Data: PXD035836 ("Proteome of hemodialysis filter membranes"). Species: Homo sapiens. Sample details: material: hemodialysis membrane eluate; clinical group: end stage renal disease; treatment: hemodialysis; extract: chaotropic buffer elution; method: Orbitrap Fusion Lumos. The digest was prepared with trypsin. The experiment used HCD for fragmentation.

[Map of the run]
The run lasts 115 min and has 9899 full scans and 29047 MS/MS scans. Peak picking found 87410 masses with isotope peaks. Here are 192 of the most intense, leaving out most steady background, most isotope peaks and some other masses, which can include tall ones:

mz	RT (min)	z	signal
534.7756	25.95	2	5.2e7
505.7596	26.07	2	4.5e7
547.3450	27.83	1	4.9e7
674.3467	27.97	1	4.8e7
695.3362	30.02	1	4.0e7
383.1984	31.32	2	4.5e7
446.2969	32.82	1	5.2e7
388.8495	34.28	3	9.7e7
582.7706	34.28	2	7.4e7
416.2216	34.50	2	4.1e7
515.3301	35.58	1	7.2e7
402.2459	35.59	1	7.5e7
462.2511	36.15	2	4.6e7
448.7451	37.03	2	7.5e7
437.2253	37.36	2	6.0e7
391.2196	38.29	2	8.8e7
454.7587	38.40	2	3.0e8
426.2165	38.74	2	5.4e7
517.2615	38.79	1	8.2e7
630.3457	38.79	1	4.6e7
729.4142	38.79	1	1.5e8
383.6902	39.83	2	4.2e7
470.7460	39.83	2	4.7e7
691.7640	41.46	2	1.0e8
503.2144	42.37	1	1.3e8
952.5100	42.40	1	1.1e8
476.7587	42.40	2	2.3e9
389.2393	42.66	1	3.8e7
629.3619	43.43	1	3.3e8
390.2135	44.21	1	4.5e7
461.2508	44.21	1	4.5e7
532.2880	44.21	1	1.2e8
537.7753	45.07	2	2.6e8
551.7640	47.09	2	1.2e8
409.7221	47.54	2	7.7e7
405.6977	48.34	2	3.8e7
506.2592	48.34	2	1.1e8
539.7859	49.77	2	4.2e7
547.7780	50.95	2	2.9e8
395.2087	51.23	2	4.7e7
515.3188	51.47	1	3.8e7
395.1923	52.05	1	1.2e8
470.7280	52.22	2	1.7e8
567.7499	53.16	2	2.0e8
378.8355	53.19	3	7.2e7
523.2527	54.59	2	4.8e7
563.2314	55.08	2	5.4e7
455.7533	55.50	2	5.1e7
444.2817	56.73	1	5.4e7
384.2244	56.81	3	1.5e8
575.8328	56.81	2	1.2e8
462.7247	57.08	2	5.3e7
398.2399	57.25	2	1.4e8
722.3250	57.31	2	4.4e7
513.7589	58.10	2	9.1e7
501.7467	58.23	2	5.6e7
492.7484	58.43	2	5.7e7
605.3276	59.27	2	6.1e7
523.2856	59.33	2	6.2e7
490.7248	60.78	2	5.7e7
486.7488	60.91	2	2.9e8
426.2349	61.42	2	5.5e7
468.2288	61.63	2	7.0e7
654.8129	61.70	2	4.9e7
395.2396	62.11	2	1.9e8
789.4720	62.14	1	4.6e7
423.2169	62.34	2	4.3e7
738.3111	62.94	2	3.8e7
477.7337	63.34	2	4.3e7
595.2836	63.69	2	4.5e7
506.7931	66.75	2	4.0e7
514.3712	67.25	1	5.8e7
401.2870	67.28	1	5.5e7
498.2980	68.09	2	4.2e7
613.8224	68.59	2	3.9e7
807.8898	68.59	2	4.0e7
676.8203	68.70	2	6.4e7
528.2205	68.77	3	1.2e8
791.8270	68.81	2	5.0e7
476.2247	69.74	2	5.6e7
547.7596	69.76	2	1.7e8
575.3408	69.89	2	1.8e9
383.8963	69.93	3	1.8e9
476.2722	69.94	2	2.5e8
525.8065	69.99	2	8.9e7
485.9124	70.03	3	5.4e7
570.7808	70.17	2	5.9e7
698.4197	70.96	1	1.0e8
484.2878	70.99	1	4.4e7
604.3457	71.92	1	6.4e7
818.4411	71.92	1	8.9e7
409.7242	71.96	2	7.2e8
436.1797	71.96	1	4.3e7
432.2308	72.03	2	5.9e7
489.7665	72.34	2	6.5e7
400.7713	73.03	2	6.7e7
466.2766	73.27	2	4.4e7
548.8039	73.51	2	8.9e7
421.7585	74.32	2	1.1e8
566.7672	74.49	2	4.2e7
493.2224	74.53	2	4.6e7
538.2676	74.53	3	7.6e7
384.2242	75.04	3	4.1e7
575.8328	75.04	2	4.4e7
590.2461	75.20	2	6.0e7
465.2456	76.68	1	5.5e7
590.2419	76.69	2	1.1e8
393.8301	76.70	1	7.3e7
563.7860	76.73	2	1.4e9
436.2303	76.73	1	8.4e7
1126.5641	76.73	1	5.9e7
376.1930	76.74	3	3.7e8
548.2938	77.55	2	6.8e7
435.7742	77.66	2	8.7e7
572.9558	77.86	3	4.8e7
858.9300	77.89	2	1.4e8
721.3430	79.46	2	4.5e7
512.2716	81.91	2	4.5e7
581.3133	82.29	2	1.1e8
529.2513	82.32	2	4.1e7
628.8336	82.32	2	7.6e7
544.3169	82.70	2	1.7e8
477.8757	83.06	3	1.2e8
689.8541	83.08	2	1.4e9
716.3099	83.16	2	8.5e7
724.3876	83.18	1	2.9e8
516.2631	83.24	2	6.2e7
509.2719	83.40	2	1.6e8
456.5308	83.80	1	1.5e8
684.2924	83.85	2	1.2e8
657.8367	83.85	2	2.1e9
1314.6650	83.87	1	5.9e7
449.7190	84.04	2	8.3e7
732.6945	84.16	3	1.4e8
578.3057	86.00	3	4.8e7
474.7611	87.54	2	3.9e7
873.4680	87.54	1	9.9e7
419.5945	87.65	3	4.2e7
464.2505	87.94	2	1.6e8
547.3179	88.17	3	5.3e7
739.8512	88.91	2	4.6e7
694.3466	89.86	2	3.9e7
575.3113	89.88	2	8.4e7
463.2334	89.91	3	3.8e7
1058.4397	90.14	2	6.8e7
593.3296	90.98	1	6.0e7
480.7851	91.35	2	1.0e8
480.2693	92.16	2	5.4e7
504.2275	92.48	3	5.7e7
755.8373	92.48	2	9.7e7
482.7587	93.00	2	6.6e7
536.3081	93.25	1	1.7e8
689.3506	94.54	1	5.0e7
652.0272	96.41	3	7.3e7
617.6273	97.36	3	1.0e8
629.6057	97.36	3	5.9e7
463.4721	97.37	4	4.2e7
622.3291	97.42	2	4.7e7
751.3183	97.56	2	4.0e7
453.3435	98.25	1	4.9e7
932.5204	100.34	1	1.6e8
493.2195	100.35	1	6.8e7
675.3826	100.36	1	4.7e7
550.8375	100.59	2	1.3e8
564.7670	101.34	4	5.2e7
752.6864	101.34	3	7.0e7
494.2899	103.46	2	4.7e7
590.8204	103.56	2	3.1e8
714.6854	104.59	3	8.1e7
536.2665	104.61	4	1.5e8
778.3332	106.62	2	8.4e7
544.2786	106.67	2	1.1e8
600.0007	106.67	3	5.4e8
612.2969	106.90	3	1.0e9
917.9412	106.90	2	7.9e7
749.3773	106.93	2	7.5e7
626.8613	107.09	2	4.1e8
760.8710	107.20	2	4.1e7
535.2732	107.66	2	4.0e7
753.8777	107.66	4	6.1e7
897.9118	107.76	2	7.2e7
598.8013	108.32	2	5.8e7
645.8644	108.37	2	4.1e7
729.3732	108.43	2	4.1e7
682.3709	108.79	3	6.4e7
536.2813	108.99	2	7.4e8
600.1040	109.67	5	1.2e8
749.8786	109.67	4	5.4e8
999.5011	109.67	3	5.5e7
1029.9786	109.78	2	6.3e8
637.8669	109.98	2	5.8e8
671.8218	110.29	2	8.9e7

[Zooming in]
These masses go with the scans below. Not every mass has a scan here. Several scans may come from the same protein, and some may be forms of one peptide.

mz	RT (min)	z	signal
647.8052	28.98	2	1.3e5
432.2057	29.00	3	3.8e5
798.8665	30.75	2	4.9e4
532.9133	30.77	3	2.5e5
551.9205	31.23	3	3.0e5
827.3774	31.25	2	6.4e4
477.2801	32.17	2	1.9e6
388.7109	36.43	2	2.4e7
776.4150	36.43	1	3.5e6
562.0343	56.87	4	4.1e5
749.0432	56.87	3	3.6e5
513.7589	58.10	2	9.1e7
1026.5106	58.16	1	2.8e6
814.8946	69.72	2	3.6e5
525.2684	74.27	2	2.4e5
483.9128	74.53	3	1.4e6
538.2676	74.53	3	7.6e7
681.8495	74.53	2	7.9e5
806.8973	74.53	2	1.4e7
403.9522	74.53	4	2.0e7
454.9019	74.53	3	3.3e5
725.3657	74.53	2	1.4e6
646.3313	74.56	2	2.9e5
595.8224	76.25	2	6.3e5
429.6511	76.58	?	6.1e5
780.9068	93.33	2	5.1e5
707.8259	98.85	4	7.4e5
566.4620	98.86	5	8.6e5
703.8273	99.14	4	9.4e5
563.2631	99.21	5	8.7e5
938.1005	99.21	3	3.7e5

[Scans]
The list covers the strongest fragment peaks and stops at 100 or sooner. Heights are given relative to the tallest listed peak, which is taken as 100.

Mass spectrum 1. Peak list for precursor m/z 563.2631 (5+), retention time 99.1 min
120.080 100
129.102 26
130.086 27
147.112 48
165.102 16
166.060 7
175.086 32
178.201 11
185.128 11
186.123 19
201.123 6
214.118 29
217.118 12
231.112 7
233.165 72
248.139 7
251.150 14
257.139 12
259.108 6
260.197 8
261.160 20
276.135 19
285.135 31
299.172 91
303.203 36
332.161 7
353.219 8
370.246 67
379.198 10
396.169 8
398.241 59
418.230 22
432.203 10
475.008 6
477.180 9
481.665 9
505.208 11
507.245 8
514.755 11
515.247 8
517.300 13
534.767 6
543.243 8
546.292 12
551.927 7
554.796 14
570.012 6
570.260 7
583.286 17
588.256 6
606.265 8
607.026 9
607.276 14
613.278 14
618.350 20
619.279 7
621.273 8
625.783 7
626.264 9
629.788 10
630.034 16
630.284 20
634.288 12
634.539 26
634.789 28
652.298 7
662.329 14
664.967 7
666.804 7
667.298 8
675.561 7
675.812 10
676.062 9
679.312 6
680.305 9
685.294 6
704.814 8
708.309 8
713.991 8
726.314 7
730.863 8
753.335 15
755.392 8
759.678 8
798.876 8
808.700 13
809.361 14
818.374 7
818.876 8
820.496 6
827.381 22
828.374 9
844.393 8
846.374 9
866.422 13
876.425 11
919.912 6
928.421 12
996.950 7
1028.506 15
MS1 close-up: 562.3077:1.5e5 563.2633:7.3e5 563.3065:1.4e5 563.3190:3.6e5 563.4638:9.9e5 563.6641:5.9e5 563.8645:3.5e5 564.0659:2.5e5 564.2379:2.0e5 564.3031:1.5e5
ID: LFQFHFHW[Oxidation]GSTNEHGSEHTVDGVK - 85%
Protein: Carbonic anhydrase 1 (CA1, P00915)
Interpreted peaks: imm(F) (120.080) | a2 (233.165) | y1 (147.112) | y3 (303.203) | y1-NH3 (130.086) | y1-H2O (129.102) | y16++ (827.381) | y4 (418.230) | y6 (618.350) | b2 (261.160) | y11++ (583.286) | y10 (1028.506) | y5 (517.300) | y21+++ (808.700) | y17++ (928.421) | y10++ (514.755) | y12+++ (432.203) | y19+++ (713.991) | y20+++ (759.678) | y15++ (798.876) | y16-NH3++ (818.876) | y16+++ (551.927) | b10++ (652.298) | y16-H2O++ (818.374) | y17+++ (619.279) | y18+++ (664.967) | y18++ (996.950) | y17-NH3++ (919.912)

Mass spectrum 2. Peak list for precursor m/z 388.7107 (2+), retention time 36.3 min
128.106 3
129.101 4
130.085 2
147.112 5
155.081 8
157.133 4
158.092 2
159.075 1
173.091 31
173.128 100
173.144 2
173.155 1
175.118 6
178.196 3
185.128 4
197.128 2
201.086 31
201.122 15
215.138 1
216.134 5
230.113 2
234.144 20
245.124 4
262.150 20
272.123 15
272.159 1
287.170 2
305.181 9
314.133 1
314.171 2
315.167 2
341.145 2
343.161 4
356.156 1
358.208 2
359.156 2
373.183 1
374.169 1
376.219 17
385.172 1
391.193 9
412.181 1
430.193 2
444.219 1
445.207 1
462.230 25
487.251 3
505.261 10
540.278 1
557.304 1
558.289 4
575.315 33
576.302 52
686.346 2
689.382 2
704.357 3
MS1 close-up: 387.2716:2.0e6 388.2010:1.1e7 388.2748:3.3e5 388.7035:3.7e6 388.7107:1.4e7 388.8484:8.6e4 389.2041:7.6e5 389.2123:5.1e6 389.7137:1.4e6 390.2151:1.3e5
ID: SLAEAASK - 99%
Protein: Carbonic anhydrase 1 (CA1, P00915)
Interpreted peaks: a2 (173.128) | y6 (576.302) | internal AE-CO (173.091) | internal AE (201.086) | y2 (234.144) | y4 (376.219) | internal AEA (272.123) | b2 (201.122) | y5 (505.261) | y3 (305.181) | y1 (147.112) | y2-H2O (216.134) | y1-H2O (129.101) | internal AEAA (343.161) | y6-H2O (558.289) | internal LA (185.128) | internal LA-CO (157.133) | y5-H2O (487.251) | internal LAE (314.171) | internal EAAS (359.156) | y1-NH3 (130.085) | y3-H2O (287.170) | y7 (689.382) | y4-H2O (358.208) | internal AAS (230.113) | b3 (272.159) | internal AS (159.075)

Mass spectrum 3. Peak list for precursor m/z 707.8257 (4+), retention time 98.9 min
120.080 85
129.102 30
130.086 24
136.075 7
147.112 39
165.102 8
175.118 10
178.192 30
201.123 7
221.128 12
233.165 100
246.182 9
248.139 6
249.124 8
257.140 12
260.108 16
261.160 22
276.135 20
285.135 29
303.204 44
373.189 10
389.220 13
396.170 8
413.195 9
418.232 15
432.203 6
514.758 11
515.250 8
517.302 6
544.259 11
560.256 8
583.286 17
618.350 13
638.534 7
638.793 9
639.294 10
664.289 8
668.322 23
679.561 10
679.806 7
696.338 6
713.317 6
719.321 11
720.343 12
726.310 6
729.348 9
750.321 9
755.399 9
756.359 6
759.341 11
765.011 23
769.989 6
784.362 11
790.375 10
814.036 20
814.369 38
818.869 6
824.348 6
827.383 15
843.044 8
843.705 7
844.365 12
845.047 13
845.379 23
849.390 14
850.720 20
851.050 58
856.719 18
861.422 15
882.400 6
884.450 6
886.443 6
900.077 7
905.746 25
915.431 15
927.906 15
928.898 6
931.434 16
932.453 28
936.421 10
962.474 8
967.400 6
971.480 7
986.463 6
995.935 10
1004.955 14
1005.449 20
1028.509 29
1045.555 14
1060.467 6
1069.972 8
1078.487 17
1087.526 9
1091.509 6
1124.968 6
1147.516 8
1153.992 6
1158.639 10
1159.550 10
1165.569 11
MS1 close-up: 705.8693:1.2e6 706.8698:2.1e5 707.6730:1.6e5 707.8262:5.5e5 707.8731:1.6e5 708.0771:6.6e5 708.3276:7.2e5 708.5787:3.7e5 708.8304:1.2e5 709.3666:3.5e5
Against scan 1, this peptide measures about 15.99 Da heavier. The peaks in common include that scan's y4, y5, y6, y10, y10++, y11++, y12+++ and y16++. Moved by the same mass, divided by the ion's charge: scan 1's y17++ to 936.421, y18++ to 1004.955, y19+++ to 719.321, y20+++ to 765.011, y21+++ to 814.036.
ID: LFQFHFHW[Dioxidation]GSTNEHGSEHTVDGVK - 90%
Protein: Carbonic anhydrase 1 (CA1, P00915)
Interpreted peaks: a2 (233.165) | imm(F) (120.080) | y3 (303.204) | y1 (147.112) | y21+++ iso1 (814.369) | y1-H2O (129.102) | y10 (1028.509) | internal FH (285.135) | y23+++ (905.746) | y1-NH3 (130.086) | y20+++ (765.011) | b2 (261.160) | y18++ iso1 (1005.449) | y21+++ (814.036) | internal FQ (276.135) | y22+++ (856.719) | y19++ (1078.487) | y11++ (583.286) | y4 (418.232) | y17-NH3++ (927.906) | y16++ (827.383) | y18++ (1004.955) | y6 (618.350) | b3 (389.220) | internal FH-CO (257.140) | b12-NH3++ (759.341) | y11 (1165.569) | y19+++ (719.321) | y10++ (514.758) | y12-NH3++ (639.294) | y18-H2O++ (995.935) | y23++++ (679.561) | y17++ (936.421) | y7 (755.399) | y12-H2O++ (638.793) | y2 (246.182) | internal QFH (413.195) | b19-H2O++ (1147.516) | y19-NH3++ (1069.972) | y9 (971.480) | y23++++ iso1 (679.806) | internal TV (201.123) | y5 (517.302) | internal FQ-CO (248.139) | y16-NH3++ (818.869) | y12+++ (432.203) | y8 (884.450)

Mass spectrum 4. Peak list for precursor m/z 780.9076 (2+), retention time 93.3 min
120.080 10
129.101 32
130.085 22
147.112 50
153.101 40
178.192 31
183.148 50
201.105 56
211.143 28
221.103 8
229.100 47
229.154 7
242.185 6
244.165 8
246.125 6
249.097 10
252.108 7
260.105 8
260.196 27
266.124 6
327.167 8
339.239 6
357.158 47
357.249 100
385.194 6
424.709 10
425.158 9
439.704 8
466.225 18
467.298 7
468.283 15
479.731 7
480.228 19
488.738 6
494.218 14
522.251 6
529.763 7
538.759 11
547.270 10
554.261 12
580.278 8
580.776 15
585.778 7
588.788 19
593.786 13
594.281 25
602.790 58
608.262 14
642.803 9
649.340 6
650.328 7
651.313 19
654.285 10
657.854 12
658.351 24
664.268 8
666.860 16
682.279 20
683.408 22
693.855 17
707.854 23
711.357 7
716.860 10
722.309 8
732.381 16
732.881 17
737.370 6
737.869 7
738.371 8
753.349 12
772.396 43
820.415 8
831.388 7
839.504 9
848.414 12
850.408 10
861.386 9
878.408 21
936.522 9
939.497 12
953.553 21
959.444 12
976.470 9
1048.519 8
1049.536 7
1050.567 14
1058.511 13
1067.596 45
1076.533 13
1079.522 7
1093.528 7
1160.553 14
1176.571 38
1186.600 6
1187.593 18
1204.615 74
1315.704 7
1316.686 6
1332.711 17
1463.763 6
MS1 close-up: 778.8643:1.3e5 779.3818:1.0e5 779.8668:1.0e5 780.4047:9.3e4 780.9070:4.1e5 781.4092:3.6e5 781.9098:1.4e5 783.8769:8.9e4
ID: PMQHNNRPTQPLK - 99%
Protein: Carbonic anhydrase 1 (CA1, P00915)
Interpreted peaks: y3 (357.249) | b10++ (602.790) | a2 (201.105) | y1 (147.112) | internal PL-CO (183.148) | b2 (229.100) | b3 (357.158) | y9 (1067.596) | parent-NH3++ (772.396) | y1-H2O (129.101) | internal PL (211.143) | y2 (260.196) | y11-NH3++ (658.351) | b12++ (707.854) | y6 (683.408) | y1-NH3 (130.085) | y8 (953.553) | b7 (878.408) | b11++ (651.313) | a4 (466.225) | y12++ iso1 (732.881) | y11 (1332.711) | y11++ (666.860) | y12++ (732.381) | y4-NH3 (468.283) | y9-NH3 (1050.567) | b4 (494.218) | b5 (608.262) | b10-H2O++ (593.786) | y11-H2O++ (657.854) | b9++ (538.759) | a7 (850.408) | b11-NH3++ (642.803) | y7 (839.504) | y8-NH3 (936.522) | b7-NH3 (861.386) | b6 (722.309) | internal MQ (260.105) | internal PTQ (327.167) | b7++ (439.704) | y4-H2O (467.298) | internal HN (252.108) | y3-H2O (339.239) | internal HNNR (522.251) | y12 (1463.763) | internal NNR (385.194) | y2-H2O (242.185) | internal QH (266.124)

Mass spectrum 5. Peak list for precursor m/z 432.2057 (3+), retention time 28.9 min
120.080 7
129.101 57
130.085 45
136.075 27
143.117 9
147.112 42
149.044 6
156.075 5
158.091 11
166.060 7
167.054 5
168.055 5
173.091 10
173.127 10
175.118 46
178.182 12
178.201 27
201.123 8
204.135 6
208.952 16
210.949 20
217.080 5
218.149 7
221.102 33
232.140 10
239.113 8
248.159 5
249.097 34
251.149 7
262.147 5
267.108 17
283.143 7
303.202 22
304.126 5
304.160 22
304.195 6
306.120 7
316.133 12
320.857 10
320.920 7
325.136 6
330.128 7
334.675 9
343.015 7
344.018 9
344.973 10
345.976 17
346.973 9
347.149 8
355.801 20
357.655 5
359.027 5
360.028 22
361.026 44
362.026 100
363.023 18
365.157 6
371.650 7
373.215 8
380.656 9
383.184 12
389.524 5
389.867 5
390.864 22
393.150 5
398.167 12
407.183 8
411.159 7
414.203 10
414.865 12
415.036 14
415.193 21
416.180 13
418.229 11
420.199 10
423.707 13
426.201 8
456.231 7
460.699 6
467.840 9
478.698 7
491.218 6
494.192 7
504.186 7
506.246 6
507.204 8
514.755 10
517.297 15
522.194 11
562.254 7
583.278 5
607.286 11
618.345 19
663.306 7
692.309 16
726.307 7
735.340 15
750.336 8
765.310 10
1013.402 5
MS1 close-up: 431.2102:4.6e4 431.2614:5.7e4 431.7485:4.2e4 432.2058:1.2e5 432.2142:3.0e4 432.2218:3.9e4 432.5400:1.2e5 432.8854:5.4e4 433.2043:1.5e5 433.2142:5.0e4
Compared with scan 1, this peptide measures about 1517.68 Da lighter. The peaks in common include that scan's y1, y3, y4, y5, y6, y10++ and y11++.
ID: EHGSEHTVDGVK - 99%
Protein: Carbonic anhydrase 1 (CA1, P00915)
Interpreted peaks: y1-H2O (129.101) | y1-NH3 (130.085) | y1 (147.112) | b2-H2O (249.097) | y3 (303.202) | y6 (618.345) | b2 (267.108) | y5 (517.297) | b5-H2O (522.194) | y4 (418.229) | y10++ (514.755) | b7-H2O++ (380.656) | a2 (239.113) | parent-H2O+++ (426.201) | b3-H2O (306.120) | b6-H2O++ (330.128) | b4 (411.159) | b4-H2O (393.150) | y11++ (583.278)

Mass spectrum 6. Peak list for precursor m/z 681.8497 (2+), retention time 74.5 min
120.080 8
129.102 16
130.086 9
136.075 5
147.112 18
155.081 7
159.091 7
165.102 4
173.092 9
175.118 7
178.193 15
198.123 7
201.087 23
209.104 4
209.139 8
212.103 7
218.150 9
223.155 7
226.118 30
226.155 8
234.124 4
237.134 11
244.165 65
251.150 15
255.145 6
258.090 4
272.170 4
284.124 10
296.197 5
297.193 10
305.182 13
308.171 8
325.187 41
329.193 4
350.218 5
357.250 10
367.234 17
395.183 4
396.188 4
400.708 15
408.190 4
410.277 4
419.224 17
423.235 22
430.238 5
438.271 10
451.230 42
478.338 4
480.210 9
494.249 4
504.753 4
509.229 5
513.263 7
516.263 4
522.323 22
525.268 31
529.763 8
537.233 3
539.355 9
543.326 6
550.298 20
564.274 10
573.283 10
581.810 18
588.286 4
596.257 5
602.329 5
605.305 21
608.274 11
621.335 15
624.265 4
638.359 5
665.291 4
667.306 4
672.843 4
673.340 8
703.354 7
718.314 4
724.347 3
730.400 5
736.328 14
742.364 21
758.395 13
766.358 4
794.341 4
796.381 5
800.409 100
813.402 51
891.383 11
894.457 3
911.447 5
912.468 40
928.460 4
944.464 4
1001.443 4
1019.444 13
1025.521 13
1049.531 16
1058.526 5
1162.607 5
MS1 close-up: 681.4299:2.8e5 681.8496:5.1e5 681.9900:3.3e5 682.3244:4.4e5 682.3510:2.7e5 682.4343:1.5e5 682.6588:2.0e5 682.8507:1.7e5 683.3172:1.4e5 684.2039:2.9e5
ID: AELHVAHWNSAK - 99%
Protein: Carbonic anhydrase 1 (CA1, P00915)
Interpreted peaks: y7 (813.402) | b4 (451.230) | y8 (912.468) | y9++ (525.268) | b2 (201.087) | a4 (423.235) | y6 (742.364) | y5 (605.305) | b5 (550.298) | y10++ (581.810) | y1 (147.112) | y4 (419.224) | y1-H2O (129.102) | y9 (1049.531) | b6 (621.335) | y3 (305.182) | b7 (758.395) | b10-H2O++ (564.274) | b10++ (573.283) | y2 (218.150) | a2 (173.092) | y1-NH3 (130.086) | parent-NH3++ (673.340) | b9++ (529.763) | internal HVA (308.171) | imm(W) (159.091) | b9 (1058.526) | internal LHV (350.218) | y7-NH3 (796.381) | internal AHWN (509.229) | a7 (730.400) | y10 (1162.607) | parent-H2O++ (672.843) | y9-H2O++ (516.263) | internal VAHW (494.249) | internal AHW (395.183) | y6-H2O (724.347) | y8-H2O (894.457)

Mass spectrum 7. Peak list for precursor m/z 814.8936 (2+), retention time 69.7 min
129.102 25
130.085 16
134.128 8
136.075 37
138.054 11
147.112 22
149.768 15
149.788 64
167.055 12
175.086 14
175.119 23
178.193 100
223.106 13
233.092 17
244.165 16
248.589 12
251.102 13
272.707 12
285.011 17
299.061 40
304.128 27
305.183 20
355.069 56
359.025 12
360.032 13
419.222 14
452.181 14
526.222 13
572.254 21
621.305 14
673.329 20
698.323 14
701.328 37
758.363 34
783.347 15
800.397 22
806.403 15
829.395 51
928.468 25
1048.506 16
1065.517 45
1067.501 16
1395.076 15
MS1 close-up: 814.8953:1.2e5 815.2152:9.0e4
Relative to scan 6, the neutral mass is about 266.09 Da heavier. Shared peaks include scan 6's y1, y3 and y4.
ID: YSAELHVAHW[Oxidation]NSAK - 75%
Protein: Carbonic anhydrase 1 (CA1, P00915), if the peptide is right
Interpreted peaks: y7 (829.395) | y9 (1065.517) | b6 (701.328) | imm(Y) (136.075) | y6 (758.363) | b3-H2O (304.128) | y8 (928.468) | y1-H2O (129.102) | b7 (800.397) | y1 (147.112) | y3 (305.183) | a6 (673.329) | b2-H2O (233.092) | y1-NH3 (130.085) | y9-NH3 (1048.506) | y4 (419.222) | y5 (621.305) | b2 (251.102) | a2 (223.106)

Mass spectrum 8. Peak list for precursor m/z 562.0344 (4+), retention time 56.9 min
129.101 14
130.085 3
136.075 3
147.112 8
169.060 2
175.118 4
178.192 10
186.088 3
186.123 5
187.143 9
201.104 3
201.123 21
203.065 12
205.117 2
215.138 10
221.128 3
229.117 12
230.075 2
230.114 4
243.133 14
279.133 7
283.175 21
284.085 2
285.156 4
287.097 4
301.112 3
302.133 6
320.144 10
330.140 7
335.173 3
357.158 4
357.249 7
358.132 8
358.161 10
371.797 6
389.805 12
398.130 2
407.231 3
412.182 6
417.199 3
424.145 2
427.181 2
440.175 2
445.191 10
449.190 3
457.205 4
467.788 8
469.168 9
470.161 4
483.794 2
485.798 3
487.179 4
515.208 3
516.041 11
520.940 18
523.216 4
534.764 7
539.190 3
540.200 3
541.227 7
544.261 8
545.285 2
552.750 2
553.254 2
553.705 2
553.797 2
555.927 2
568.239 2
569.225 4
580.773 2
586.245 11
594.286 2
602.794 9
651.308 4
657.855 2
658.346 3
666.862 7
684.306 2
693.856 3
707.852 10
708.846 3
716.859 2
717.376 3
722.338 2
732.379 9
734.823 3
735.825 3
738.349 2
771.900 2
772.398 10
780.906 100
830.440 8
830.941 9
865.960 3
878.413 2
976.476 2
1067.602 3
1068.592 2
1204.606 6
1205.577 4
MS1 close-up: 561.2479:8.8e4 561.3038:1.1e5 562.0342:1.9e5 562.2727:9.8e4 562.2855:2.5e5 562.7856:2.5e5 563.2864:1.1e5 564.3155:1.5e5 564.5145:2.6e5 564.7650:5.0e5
Relative to scan 4, the neutral mass is about 684.31 Da heavier. Recurring here: that scan's y1, y3, y9, y11++ and y12++.
ID: VEGDNAVPMQHNNRPTQPLK - 90%
Protein: Carbonic anhydrase 1 (CA1, P00915)
Interpreted peaks: y13++ (780.906) | a2 (201.123) | y13+++ (520.940) | y1-H2O (129.101) | b2 (229.117) | b6 (586.245) | y13-NH3++ (772.398) | y14++ iso1 (830.941) | y12++ (732.379) | y1 (147.112) | internal GDNA (358.132) | y14++ (830.440) | y3 (357.249) | y11++ (666.862) | b6-NH3 (569.225) | internal PMQ (357.158) | internal GDN (287.097) | internal NAV (285.156) | y1-NH3 (130.085) | b5 (515.208) | y9 (1067.602) | y15++ (865.960) | internal DNA (301.112) | y11-NH3++ (658.346) | y13-H2O++ (771.900) | b6-H2O (568.239) | y11-H2O++ (657.855)

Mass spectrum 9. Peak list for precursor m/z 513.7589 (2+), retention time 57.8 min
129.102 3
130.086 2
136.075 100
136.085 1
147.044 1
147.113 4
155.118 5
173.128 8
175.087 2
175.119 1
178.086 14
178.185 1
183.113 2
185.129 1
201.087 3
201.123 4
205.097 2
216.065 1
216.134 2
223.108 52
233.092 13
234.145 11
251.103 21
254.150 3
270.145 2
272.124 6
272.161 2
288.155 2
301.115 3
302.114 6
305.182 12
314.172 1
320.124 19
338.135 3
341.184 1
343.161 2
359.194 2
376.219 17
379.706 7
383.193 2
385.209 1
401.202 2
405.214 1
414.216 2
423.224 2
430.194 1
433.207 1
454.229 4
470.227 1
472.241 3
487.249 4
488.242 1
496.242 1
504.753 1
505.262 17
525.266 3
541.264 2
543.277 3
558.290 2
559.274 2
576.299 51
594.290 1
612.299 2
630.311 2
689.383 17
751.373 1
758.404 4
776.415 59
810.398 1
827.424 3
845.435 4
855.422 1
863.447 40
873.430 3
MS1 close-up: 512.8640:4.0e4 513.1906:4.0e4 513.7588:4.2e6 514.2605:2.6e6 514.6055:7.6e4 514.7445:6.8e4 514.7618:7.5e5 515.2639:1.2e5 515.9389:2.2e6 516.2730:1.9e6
Against scan 2, the neutral mass is about 250.10 Da heavier. The peaks in common include that scan's y1, y2, y3, y4, y5, y6 and y7.
ID: YSSLAEAASK - 99%
Protein: Carbonic anhydrase 1 (CA1, P00915)
Interpreted peaks: imm(Y) (136.075) | y8 (776.415) | a2 (223.108) | y6 (576.299) | y9 (863.447) | b2 (251.103) | b3-H2O (320.124) | y7 (689.383) | y4 (376.219) | y5 (505.262) | b2-H2O (233.092) | y3 (305.182) | y2 (234.145) | internal SL-CO (173.128) | y8-H2O++ (379.706) | internal AEA (272.124) | internal SL (201.123) | y9-H2O (845.435) | y1 (147.113) | y8-H2O (758.404) | y5-H2O (487.249) | y1-H2O (129.102) | b3 (338.135) | internal SLA-H2O (254.150) | internal AE (201.087) | y2-H2O (216.134) | y6-NH3 (559.274) | internal AEAA (343.161) | y9-H2O++ (423.224) | internal SLA (272.161) | internal SL-H2O (183.113) | internal SLAE (401.202) | y6-H2O (558.290) | y1-NH3 (130.086) | y3-NH3 (288.155) | y4-NH3 (359.194) | internal LAE (314.172) | b4-H2O (433.207) | internal LA (185.129) | internal LAEA (385.209) | parent-H2O++ (504.753)

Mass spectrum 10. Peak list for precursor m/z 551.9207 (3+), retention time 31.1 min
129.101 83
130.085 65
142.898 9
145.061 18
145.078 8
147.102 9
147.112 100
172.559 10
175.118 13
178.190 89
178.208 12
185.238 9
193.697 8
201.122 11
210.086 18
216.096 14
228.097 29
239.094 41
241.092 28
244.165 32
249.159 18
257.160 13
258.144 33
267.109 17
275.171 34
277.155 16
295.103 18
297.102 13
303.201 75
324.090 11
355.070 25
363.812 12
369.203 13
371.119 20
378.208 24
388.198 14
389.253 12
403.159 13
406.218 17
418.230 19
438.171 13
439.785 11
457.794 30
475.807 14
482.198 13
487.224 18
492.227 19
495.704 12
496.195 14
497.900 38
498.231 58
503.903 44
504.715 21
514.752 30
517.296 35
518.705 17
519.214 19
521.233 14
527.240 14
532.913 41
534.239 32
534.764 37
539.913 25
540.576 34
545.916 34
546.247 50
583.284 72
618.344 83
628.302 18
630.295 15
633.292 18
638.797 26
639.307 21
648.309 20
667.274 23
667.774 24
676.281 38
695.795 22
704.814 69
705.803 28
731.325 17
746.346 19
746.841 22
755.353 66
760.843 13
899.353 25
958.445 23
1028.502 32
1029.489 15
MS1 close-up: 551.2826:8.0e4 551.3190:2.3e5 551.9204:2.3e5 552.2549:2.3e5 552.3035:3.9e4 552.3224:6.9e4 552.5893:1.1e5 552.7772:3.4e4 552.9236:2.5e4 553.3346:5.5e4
Relative to scan 5, the neutral mass is about 359.15 Da heavier. The peaks in common include that scan's y1, y3, y4, y5, y6, y10++ and y11++.
ID: GSTNEHGSEHTVDGVK - 99%
Protein: Carbonic anhydrase 1 (CA1, P00915)
Interpreted peaks: y1 (147.112) | y6 (618.344) | y1-H2O (129.101) | y3 (303.201) | y11++ (583.284) | y13++ (704.814) | y14++ (755.353) | y1-NH3 (130.085) | parent-NH3+++ (546.247) | y14+++ (503.903) | y15+++ (532.913) | b13++ (676.281) | y5 (517.296) | parent-H2O+++ (545.916) | y10 (1028.502) | y10++ (514.752) | b3-H2O (228.097) | y12-H2O++ (638.797) | b9 (899.353) | b13-NH3++ (667.774) | y7++ (378.208) | b13-H2O++ (667.274) | b14-H2O++ (695.795) | y14-NH3++ (746.841) | y4 (418.230) | y14-H2O++ (746.346) | b2 (145.061) | internal EH (267.109) | b10++ (518.705) | internal TN (216.096) | internal NEHG (438.171) | internal TNEH (482.198) | y7-H2O++ (369.203) | internal TV (201.122)

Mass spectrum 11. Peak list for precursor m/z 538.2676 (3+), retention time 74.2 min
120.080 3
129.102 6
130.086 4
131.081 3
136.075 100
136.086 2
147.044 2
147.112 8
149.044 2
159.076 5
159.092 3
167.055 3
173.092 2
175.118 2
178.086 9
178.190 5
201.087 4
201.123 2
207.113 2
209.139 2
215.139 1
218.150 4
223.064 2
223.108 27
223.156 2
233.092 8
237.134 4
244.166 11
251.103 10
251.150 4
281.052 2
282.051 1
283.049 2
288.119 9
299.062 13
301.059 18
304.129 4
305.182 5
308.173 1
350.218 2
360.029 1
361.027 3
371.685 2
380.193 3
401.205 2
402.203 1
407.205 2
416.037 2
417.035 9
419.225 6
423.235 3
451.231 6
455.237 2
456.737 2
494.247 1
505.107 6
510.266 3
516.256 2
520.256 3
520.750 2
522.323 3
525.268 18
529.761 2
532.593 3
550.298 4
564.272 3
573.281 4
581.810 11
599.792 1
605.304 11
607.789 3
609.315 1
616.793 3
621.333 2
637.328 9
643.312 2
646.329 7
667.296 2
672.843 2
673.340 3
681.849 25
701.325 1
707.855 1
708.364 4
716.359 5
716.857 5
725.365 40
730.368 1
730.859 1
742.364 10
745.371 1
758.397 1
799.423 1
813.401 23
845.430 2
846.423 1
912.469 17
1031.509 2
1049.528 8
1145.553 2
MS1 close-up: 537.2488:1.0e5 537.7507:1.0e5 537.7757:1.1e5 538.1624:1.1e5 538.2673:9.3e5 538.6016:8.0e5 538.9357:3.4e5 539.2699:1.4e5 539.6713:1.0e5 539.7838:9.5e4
Compared with scan 6, the neutral mass is about 250.10 Da heavier. The two peak together, so the shorter may have broken off the longer in the ion source. Shared peaks include scan 6's y4, y5, y6, y7, y8, y9, y9++ and y10++. Moved by the same mass: that scan's b4 to 701.325 (b6 here).
ID: YSAELHVAHWNSAK - 99%
Protein: Carbonic anhydrase 1 (CA1, P00915)
Interpreted peaks: imm(Y) (136.075) | y13++ (725.365) | a2 (223.108) | y12++ (681.849) | y7 (813.401) | y9++ (525.268) | y8 (912.469) | y5 (605.304) | y10++ (581.810) | b2 (251.103) | y6 (742.364) | internal SAE (288.119) | y11-H2O++ (637.328) | y1 (147.112) | b2-H2O (233.092) | y9 (1049.528) | y11++ (646.329) | y1-H2O (129.102) | y4 (419.225) | internal AELH (451.231) | y3 (305.182) | y13-NH3++ (716.857) | internal SA (159.076) | y13-H2O++ (716.359) | internal LH (251.150) | y2 (218.150) | internal HV (237.134) | y1-NH3 (130.086) | internal AE (201.087) | b3-H2O (304.129) | imm(W) (159.092) | b5 (564.272) | parent-NH3+++ (532.593) | internal ELH (380.193) | internal SA-CO (131.081) | y12-NH3++ (673.340) | internal SAEL (401.205) | internal HV-CO (209.139) | y2-NH3 (201.123) | y6++ (371.685) | y9-H2O (1031.509) | internal LHV (350.218) | internal AE-CO (173.092) | y7++ (407.205) | internal LH-CO (223.156) | y8++ (456.737) | y12-H2O++ (672.843) | internal HVA (308.173) | b6 (701.325) | y4-NH3 (402.203)

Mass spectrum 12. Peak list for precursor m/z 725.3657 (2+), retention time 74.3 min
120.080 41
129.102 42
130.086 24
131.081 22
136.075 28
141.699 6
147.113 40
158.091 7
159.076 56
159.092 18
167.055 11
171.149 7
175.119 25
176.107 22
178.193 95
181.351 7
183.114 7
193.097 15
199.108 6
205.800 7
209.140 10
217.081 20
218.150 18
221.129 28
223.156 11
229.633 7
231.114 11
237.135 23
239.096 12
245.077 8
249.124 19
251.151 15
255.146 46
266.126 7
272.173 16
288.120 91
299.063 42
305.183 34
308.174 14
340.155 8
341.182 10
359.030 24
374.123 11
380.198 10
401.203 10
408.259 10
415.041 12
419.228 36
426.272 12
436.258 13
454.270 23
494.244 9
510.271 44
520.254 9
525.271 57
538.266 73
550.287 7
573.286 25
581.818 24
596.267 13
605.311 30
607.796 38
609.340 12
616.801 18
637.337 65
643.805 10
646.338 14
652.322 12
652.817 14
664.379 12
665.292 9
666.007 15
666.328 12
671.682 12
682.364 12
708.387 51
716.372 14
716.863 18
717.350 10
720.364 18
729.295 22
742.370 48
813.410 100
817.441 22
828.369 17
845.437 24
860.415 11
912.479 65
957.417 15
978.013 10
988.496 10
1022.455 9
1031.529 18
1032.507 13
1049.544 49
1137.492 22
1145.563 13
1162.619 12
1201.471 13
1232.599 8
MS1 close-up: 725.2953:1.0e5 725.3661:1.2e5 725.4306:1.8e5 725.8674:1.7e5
Against scan 6, this peptide measures about 87.03 Da heavier. The two peak together, so the shorter may have broken off the longer in the ion source. Shared peaks include that scan's y5, y6, y7, y8, y9, y9++, y10 and y10++. Moved by the same mass: scan 6's b2 to 288.120 (b3 here), b4 to 538.266 (b5 here), b5 to 637.337 (b6 here), b7 to 845.437 (b8 here), b9 to 1145.563 (b10 here).
ID: SAELHVAHWNSAK - 99%
Protein: Carbonic anhydrase 1 (CA1, P00915)
Interpreted peaks: y7 (813.410) | b3 (288.120) | b5 (538.266) | b6 (637.337) | y8 (912.479) | y9++ (525.271) | b2 (159.076) | b7 (708.387) | y9 (1049.544) | y6 (742.370) | a5 (510.271) | y1-H2O (129.102) | y1 (147.113) | b11-H2O++ (607.796) | y4 (419.228) | y3 (305.183) | y5 (605.311) | b10++ (573.286) | y10++ (581.818) | y1-NH3 (130.086) | b8 (845.437) | internal HV (237.135) | a2 (131.081) | a8 (817.441) | imm(W) (159.092) | b11++ (616.801) | y2 (218.150) | y9-H2O (1031.529) | parent-NH3++ (716.863) | internal LH (251.151) | y11++ (646.338) | internal HVA (308.174) | parent-H2O++ (716.372) | b10 (1145.563) | y9-NH3 (1032.507) | b12++ (652.322) | a6 (609.340) | y10 (1162.619) | internal LH-CO (223.156) | internal HV-CO (209.140) | b12-NH3++ (643.805) | b4 (401.203) | internal ELH (380.198) | b5-H2O (520.254) | b11 (1232.599)

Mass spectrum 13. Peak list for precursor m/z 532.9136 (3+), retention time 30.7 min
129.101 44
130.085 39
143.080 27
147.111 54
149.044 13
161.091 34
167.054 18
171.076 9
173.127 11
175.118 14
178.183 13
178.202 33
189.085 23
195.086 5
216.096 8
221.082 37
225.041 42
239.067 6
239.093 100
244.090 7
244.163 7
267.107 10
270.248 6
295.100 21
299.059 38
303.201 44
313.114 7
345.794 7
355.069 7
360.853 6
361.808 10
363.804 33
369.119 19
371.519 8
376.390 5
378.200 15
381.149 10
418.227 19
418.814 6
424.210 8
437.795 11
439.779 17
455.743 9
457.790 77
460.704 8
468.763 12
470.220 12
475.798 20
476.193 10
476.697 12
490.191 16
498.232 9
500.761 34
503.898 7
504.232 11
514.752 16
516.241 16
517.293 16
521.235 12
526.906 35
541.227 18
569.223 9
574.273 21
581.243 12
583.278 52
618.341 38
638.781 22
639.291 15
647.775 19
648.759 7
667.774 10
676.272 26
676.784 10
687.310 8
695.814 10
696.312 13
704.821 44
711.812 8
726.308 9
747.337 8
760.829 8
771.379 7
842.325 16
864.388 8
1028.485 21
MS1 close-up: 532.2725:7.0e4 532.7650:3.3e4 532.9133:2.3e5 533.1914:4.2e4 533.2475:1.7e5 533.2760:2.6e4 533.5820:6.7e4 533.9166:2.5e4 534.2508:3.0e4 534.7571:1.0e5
Against scan 10, this peptide measures about 57.02 Da lighter. Recurring here: scan 10's y5, y6, y7++, y10, y10++, y11++, y13++ and y14+++. Shifted by that mass, divided by the ion's charge: that scan's b9 to 842.325 (b8 here), b10++ to 490.191 (b9++ here).
ID: STNEHGSEHTVDGVK - 99%
Protein: Carbonic anhydrase 1 (CA1, P00915)
Interpreted peaks: y1 (147.111) | y11++ (583.278) | y3 (303.201) | y13++ (704.821) | y1-H2O (129.101) | y1-NH3 (130.085) | y6 (618.341) | parent-H2O+++ (526.906) | a2 (161.091) | b13++ (676.272) | b2 (189.085) | y11-H2O++ (574.273) | y10 (1028.485) | y4 (418.227) | y10++ (514.752) | b9++ (490.191) | y5 (517.293) | b8 (842.325) | y12-NH3++ (639.291) | y7++ (378.200) | y13-NH3++ (696.312) | b11-H2O++ (581.243) | y14+++ iso1 (504.232) | y13-H2O++ (695.814) | internal NEH (381.149) | b2-H2O (171.076) | b5 (569.223) | y14+++ (503.898)

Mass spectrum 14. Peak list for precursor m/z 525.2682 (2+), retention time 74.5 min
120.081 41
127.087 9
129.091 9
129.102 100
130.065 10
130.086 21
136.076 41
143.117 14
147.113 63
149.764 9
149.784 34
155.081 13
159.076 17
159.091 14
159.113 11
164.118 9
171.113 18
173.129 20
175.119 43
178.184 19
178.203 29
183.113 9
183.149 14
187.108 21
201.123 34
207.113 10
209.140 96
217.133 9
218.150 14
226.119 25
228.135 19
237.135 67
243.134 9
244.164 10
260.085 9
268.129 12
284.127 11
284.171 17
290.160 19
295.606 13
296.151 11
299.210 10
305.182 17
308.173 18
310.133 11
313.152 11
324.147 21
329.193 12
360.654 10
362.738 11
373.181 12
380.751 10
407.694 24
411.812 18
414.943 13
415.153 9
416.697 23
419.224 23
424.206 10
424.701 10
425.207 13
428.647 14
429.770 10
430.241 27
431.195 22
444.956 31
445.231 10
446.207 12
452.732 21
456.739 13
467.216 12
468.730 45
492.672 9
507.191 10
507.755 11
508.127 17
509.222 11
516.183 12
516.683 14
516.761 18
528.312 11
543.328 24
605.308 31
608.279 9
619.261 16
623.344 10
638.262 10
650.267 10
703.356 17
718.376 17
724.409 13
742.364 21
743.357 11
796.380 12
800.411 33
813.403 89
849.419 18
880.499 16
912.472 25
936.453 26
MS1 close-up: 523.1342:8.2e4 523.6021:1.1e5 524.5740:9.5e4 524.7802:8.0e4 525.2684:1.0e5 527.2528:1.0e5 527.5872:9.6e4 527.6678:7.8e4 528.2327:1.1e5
Compared with scan 6, this peptide measures about 313.16 Da lighter. Shared peaks include that scan's y1, y2, y3, y4, y5, y6, y7 and y8. Shifted by that mass, divided by the ion's charge: scan 6's b5 to 237.135 (b2 here), b6 to 308.173 (b3 here), b7 to 445.231 (b4 here), b9++ to 373.181 (b6++ here), b10++ to 416.697 (b7++ here).
ID: HVAHWNSAK - 99%
Protein: Carbonic anhydrase 1 (CA1, P00915)
Interpreted peaks: y1-H2O (129.102) | a2 (209.140) | y7 (813.403) | b2 (237.135) | y1 (147.113) | y2-NH3 (201.123) | y5 (605.308) | y8 (912.472) | b7-H2O++ (407.694) | b7++ (416.697) | y4 (419.224) | y1-NH3 (130.086) | y6 (742.364) | b3-H2O (290.160) | parent-NH3++ (516.761) | b3 (308.173) | y3 (305.182) | y2 (218.150) | imm(W) (159.091) | y8++ (456.739) | y7-NH3 (796.380) | b6++ (373.181) | internal AHWN (509.222) | b4 (445.231)

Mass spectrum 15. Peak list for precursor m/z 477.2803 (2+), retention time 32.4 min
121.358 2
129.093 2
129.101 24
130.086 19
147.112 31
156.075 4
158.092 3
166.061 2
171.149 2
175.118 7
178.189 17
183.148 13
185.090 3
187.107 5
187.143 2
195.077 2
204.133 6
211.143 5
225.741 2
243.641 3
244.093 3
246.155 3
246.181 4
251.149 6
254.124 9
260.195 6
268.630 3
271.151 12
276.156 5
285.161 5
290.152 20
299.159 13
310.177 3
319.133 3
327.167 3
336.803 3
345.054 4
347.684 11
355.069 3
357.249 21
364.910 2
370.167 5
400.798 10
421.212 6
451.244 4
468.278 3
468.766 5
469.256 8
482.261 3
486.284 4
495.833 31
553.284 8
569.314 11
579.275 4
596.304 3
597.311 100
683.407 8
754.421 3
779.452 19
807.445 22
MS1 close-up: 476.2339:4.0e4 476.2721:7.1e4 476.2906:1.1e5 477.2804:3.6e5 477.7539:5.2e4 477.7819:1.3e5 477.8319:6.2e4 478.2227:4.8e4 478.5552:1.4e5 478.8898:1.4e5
Against scan 4, this peptide measures about 607.25 Da lighter. Recurring here: scan 4's y1, y2, y3 and y6. Shifted by that mass, divided by the ion's charge: scan 4's b7 to 271.151 (b2 here), b10++ to 299.159 (b5++ here), b11++ to 347.684 (b6++ here).
ID: NRPTQPLK - 98%
Protein: Carbonic anhydrase 1 (CA1, P00915)
Interpreted peaks: b5 (597.311) | y1 (147.112) | y1-H2O (129.101) | b7 (807.445) | y3 (357.249) | b5-H2O++ (290.152) | a7 (779.452) | y1-NH3 (130.086) | b5++ (299.159) | internal PL-CO (183.148) | b2 (271.151) | b6++ (347.684) | a5 (569.314) | b2-NH3 (254.124) | y6 (683.407) | b4 (469.256) | y2 (260.195) | internal PL (211.143) | parent-NH3++ (468.766) | b4-H2O (451.244) | parent-H2O++ (468.278) | internal PTQ (327.167)

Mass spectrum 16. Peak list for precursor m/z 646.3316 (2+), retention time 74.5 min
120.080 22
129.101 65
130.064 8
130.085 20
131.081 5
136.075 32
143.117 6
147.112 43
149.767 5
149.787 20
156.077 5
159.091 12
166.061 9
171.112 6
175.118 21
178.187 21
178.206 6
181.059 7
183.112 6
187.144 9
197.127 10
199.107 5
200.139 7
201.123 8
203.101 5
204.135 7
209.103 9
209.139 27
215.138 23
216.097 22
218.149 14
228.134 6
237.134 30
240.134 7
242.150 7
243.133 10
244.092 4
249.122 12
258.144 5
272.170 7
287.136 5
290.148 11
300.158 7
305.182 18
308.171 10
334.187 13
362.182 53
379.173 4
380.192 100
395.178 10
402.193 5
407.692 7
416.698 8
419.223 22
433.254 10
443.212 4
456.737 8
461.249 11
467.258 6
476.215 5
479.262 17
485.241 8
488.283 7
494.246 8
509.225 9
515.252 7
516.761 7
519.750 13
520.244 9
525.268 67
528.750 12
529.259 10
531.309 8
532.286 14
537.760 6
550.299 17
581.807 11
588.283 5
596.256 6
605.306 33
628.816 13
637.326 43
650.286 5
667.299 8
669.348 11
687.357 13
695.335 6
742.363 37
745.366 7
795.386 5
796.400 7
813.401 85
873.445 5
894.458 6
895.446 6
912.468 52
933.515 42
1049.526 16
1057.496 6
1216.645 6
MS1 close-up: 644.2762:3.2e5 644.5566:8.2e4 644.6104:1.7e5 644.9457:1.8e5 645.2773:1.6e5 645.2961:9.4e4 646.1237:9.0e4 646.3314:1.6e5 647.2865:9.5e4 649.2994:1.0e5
Against scan 6, this peptide measures about 71.04 Da lighter. The two peak together, so the shorter may have broken off the longer in the ion source. The peaks in common include that scan's y4, y5, y6, y7, y8, y9, y9++ and y10++. Moved by the same mass, divided by the ion's charge: scan 6's b4 to 380.192 (b3 here), b5 to 479.262 (b4 here), b6 to 550.299 (b5 here), b7 to 687.357 (b6 here), b9++ to 494.246 (b8++ here).
ID: ELHVAHWNSAK - 99%
Protein: Carbonic anhydrase 1 (CA1, P00915)
Interpreted peaks: b3 (380.192) | y7 (813.401) | y9++ (525.268) | y1-H2O (129.101) | b3-H2O (362.182) | y8 (912.468) | parent-H2O++ (637.326) | y1 (147.112) | y6 (742.363) | y5 (605.306) | internal HV (237.134) | internal HV-CO (209.139) | a2 (215.138) | y4 (419.223) | y1-NH3 (130.085) | y3 (305.182) | b4 (479.262) | b5 (550.299) | y9 (1049.526) | b5-H2O (532.286) | y2 (218.149) | b6 (687.357) | imm(W) (159.091) | b9-H2O++ (528.750) | b6-H2O (669.348) | y10++ (581.807) | b4-H2O (461.249) | internal HVA (308.171) | b2 (243.133) | internal AHWN (509.225) | internal AH (209.103) | y2-NH3 (201.123) | b8-H2O++ (485.241) | y8++ (456.737) | b8++ (494.246) | y2-H2O (200.139) | b9++ (537.760) | y8-NH3 (895.446) | y8-H2O (894.458) | internal VA (171.112) | internal VA-CO (143.117) | b9-NH3 (1057.496) | y5-NH3 (588.283) | b7 (873.445) | y4-NH3 (402.193) | y7-H2O (795.386)

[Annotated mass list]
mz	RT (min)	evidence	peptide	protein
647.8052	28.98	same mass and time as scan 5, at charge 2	EHGSEHTVDGVK	CA1
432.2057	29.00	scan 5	EHGSEHTVDGVK	CA1
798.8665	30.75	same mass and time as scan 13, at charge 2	STNEHGSEHTVDGVK	CA1
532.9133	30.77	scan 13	STNEHGSEHTVDGVK	CA1
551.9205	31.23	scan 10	GSTNEHGSEHTVDGVK	CA1
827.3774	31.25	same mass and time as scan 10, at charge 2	GSTNEHGSEHTVDGVK	CA1
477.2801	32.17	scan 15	NRPTQPLK	CA1
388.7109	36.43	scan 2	SLAEAASK	CA1
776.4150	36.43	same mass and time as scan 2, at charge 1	SLAEAASK	CA1
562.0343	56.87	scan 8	VEGDNAVPMQHNNRPTQPLK	CA1
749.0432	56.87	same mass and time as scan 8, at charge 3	VEGDNAVPMQHNNRPTQPLK	CA1
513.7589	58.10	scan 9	YSSLAEAASK	CA1
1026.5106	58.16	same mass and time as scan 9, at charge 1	YSSLAEAASK	CA1
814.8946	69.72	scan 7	YSAELHVAHW[Oxidation]NSAK (uncertain)	CA1, if the peptide is right
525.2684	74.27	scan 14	HVAHWNSAK	CA1
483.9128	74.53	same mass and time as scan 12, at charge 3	SAELHVAHWNSAK	CA1
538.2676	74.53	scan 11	YSAELHVAHWNSAK	CA1
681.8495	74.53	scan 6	AELHVAHWNSAK	CA1
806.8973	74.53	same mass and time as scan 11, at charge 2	YSAELHVAHWNSAK	CA1
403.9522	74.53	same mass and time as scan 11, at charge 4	YSAELHVAHWNSAK	CA1
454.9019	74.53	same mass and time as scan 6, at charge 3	AELHVAHWNSAK	CA1
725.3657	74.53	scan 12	SAELHVAHWNSAK	CA1
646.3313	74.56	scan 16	ELHVAHWNSAK	CA1
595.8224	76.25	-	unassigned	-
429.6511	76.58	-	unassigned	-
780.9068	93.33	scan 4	PMQHNNRPTQPLK	CA1
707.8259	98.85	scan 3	LFQFHFHW[Dioxidation]GSTNEHGSEHTVDGVK	CA1
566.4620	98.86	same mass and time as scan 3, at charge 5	LFQFHFHW[Dioxidation]GSTNEHGSEHTVDGVK	CA1
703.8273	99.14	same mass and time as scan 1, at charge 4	LFQFHFHW[Oxidation]GSTNEHGSEHTVDGVK	CA1
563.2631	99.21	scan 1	LFQFHFHW[Oxidation]GSTNEHGSEHTVDGVK	CA1
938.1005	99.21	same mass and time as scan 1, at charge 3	LFQFHFHW[Oxidation]GSTNEHGSEHTVDGVK	CA1

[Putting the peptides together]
- Scans 1, 2, 3, 4, 5, 6, 8, 9, 10, 11, 12, 13, 14, 15 and 16: 14 peptides of Carbonic anhydrase 1 (CA1, P00915). These scans cover residues 91-138 and 234-253 of its 261 residues. Scan 7 may belong here too.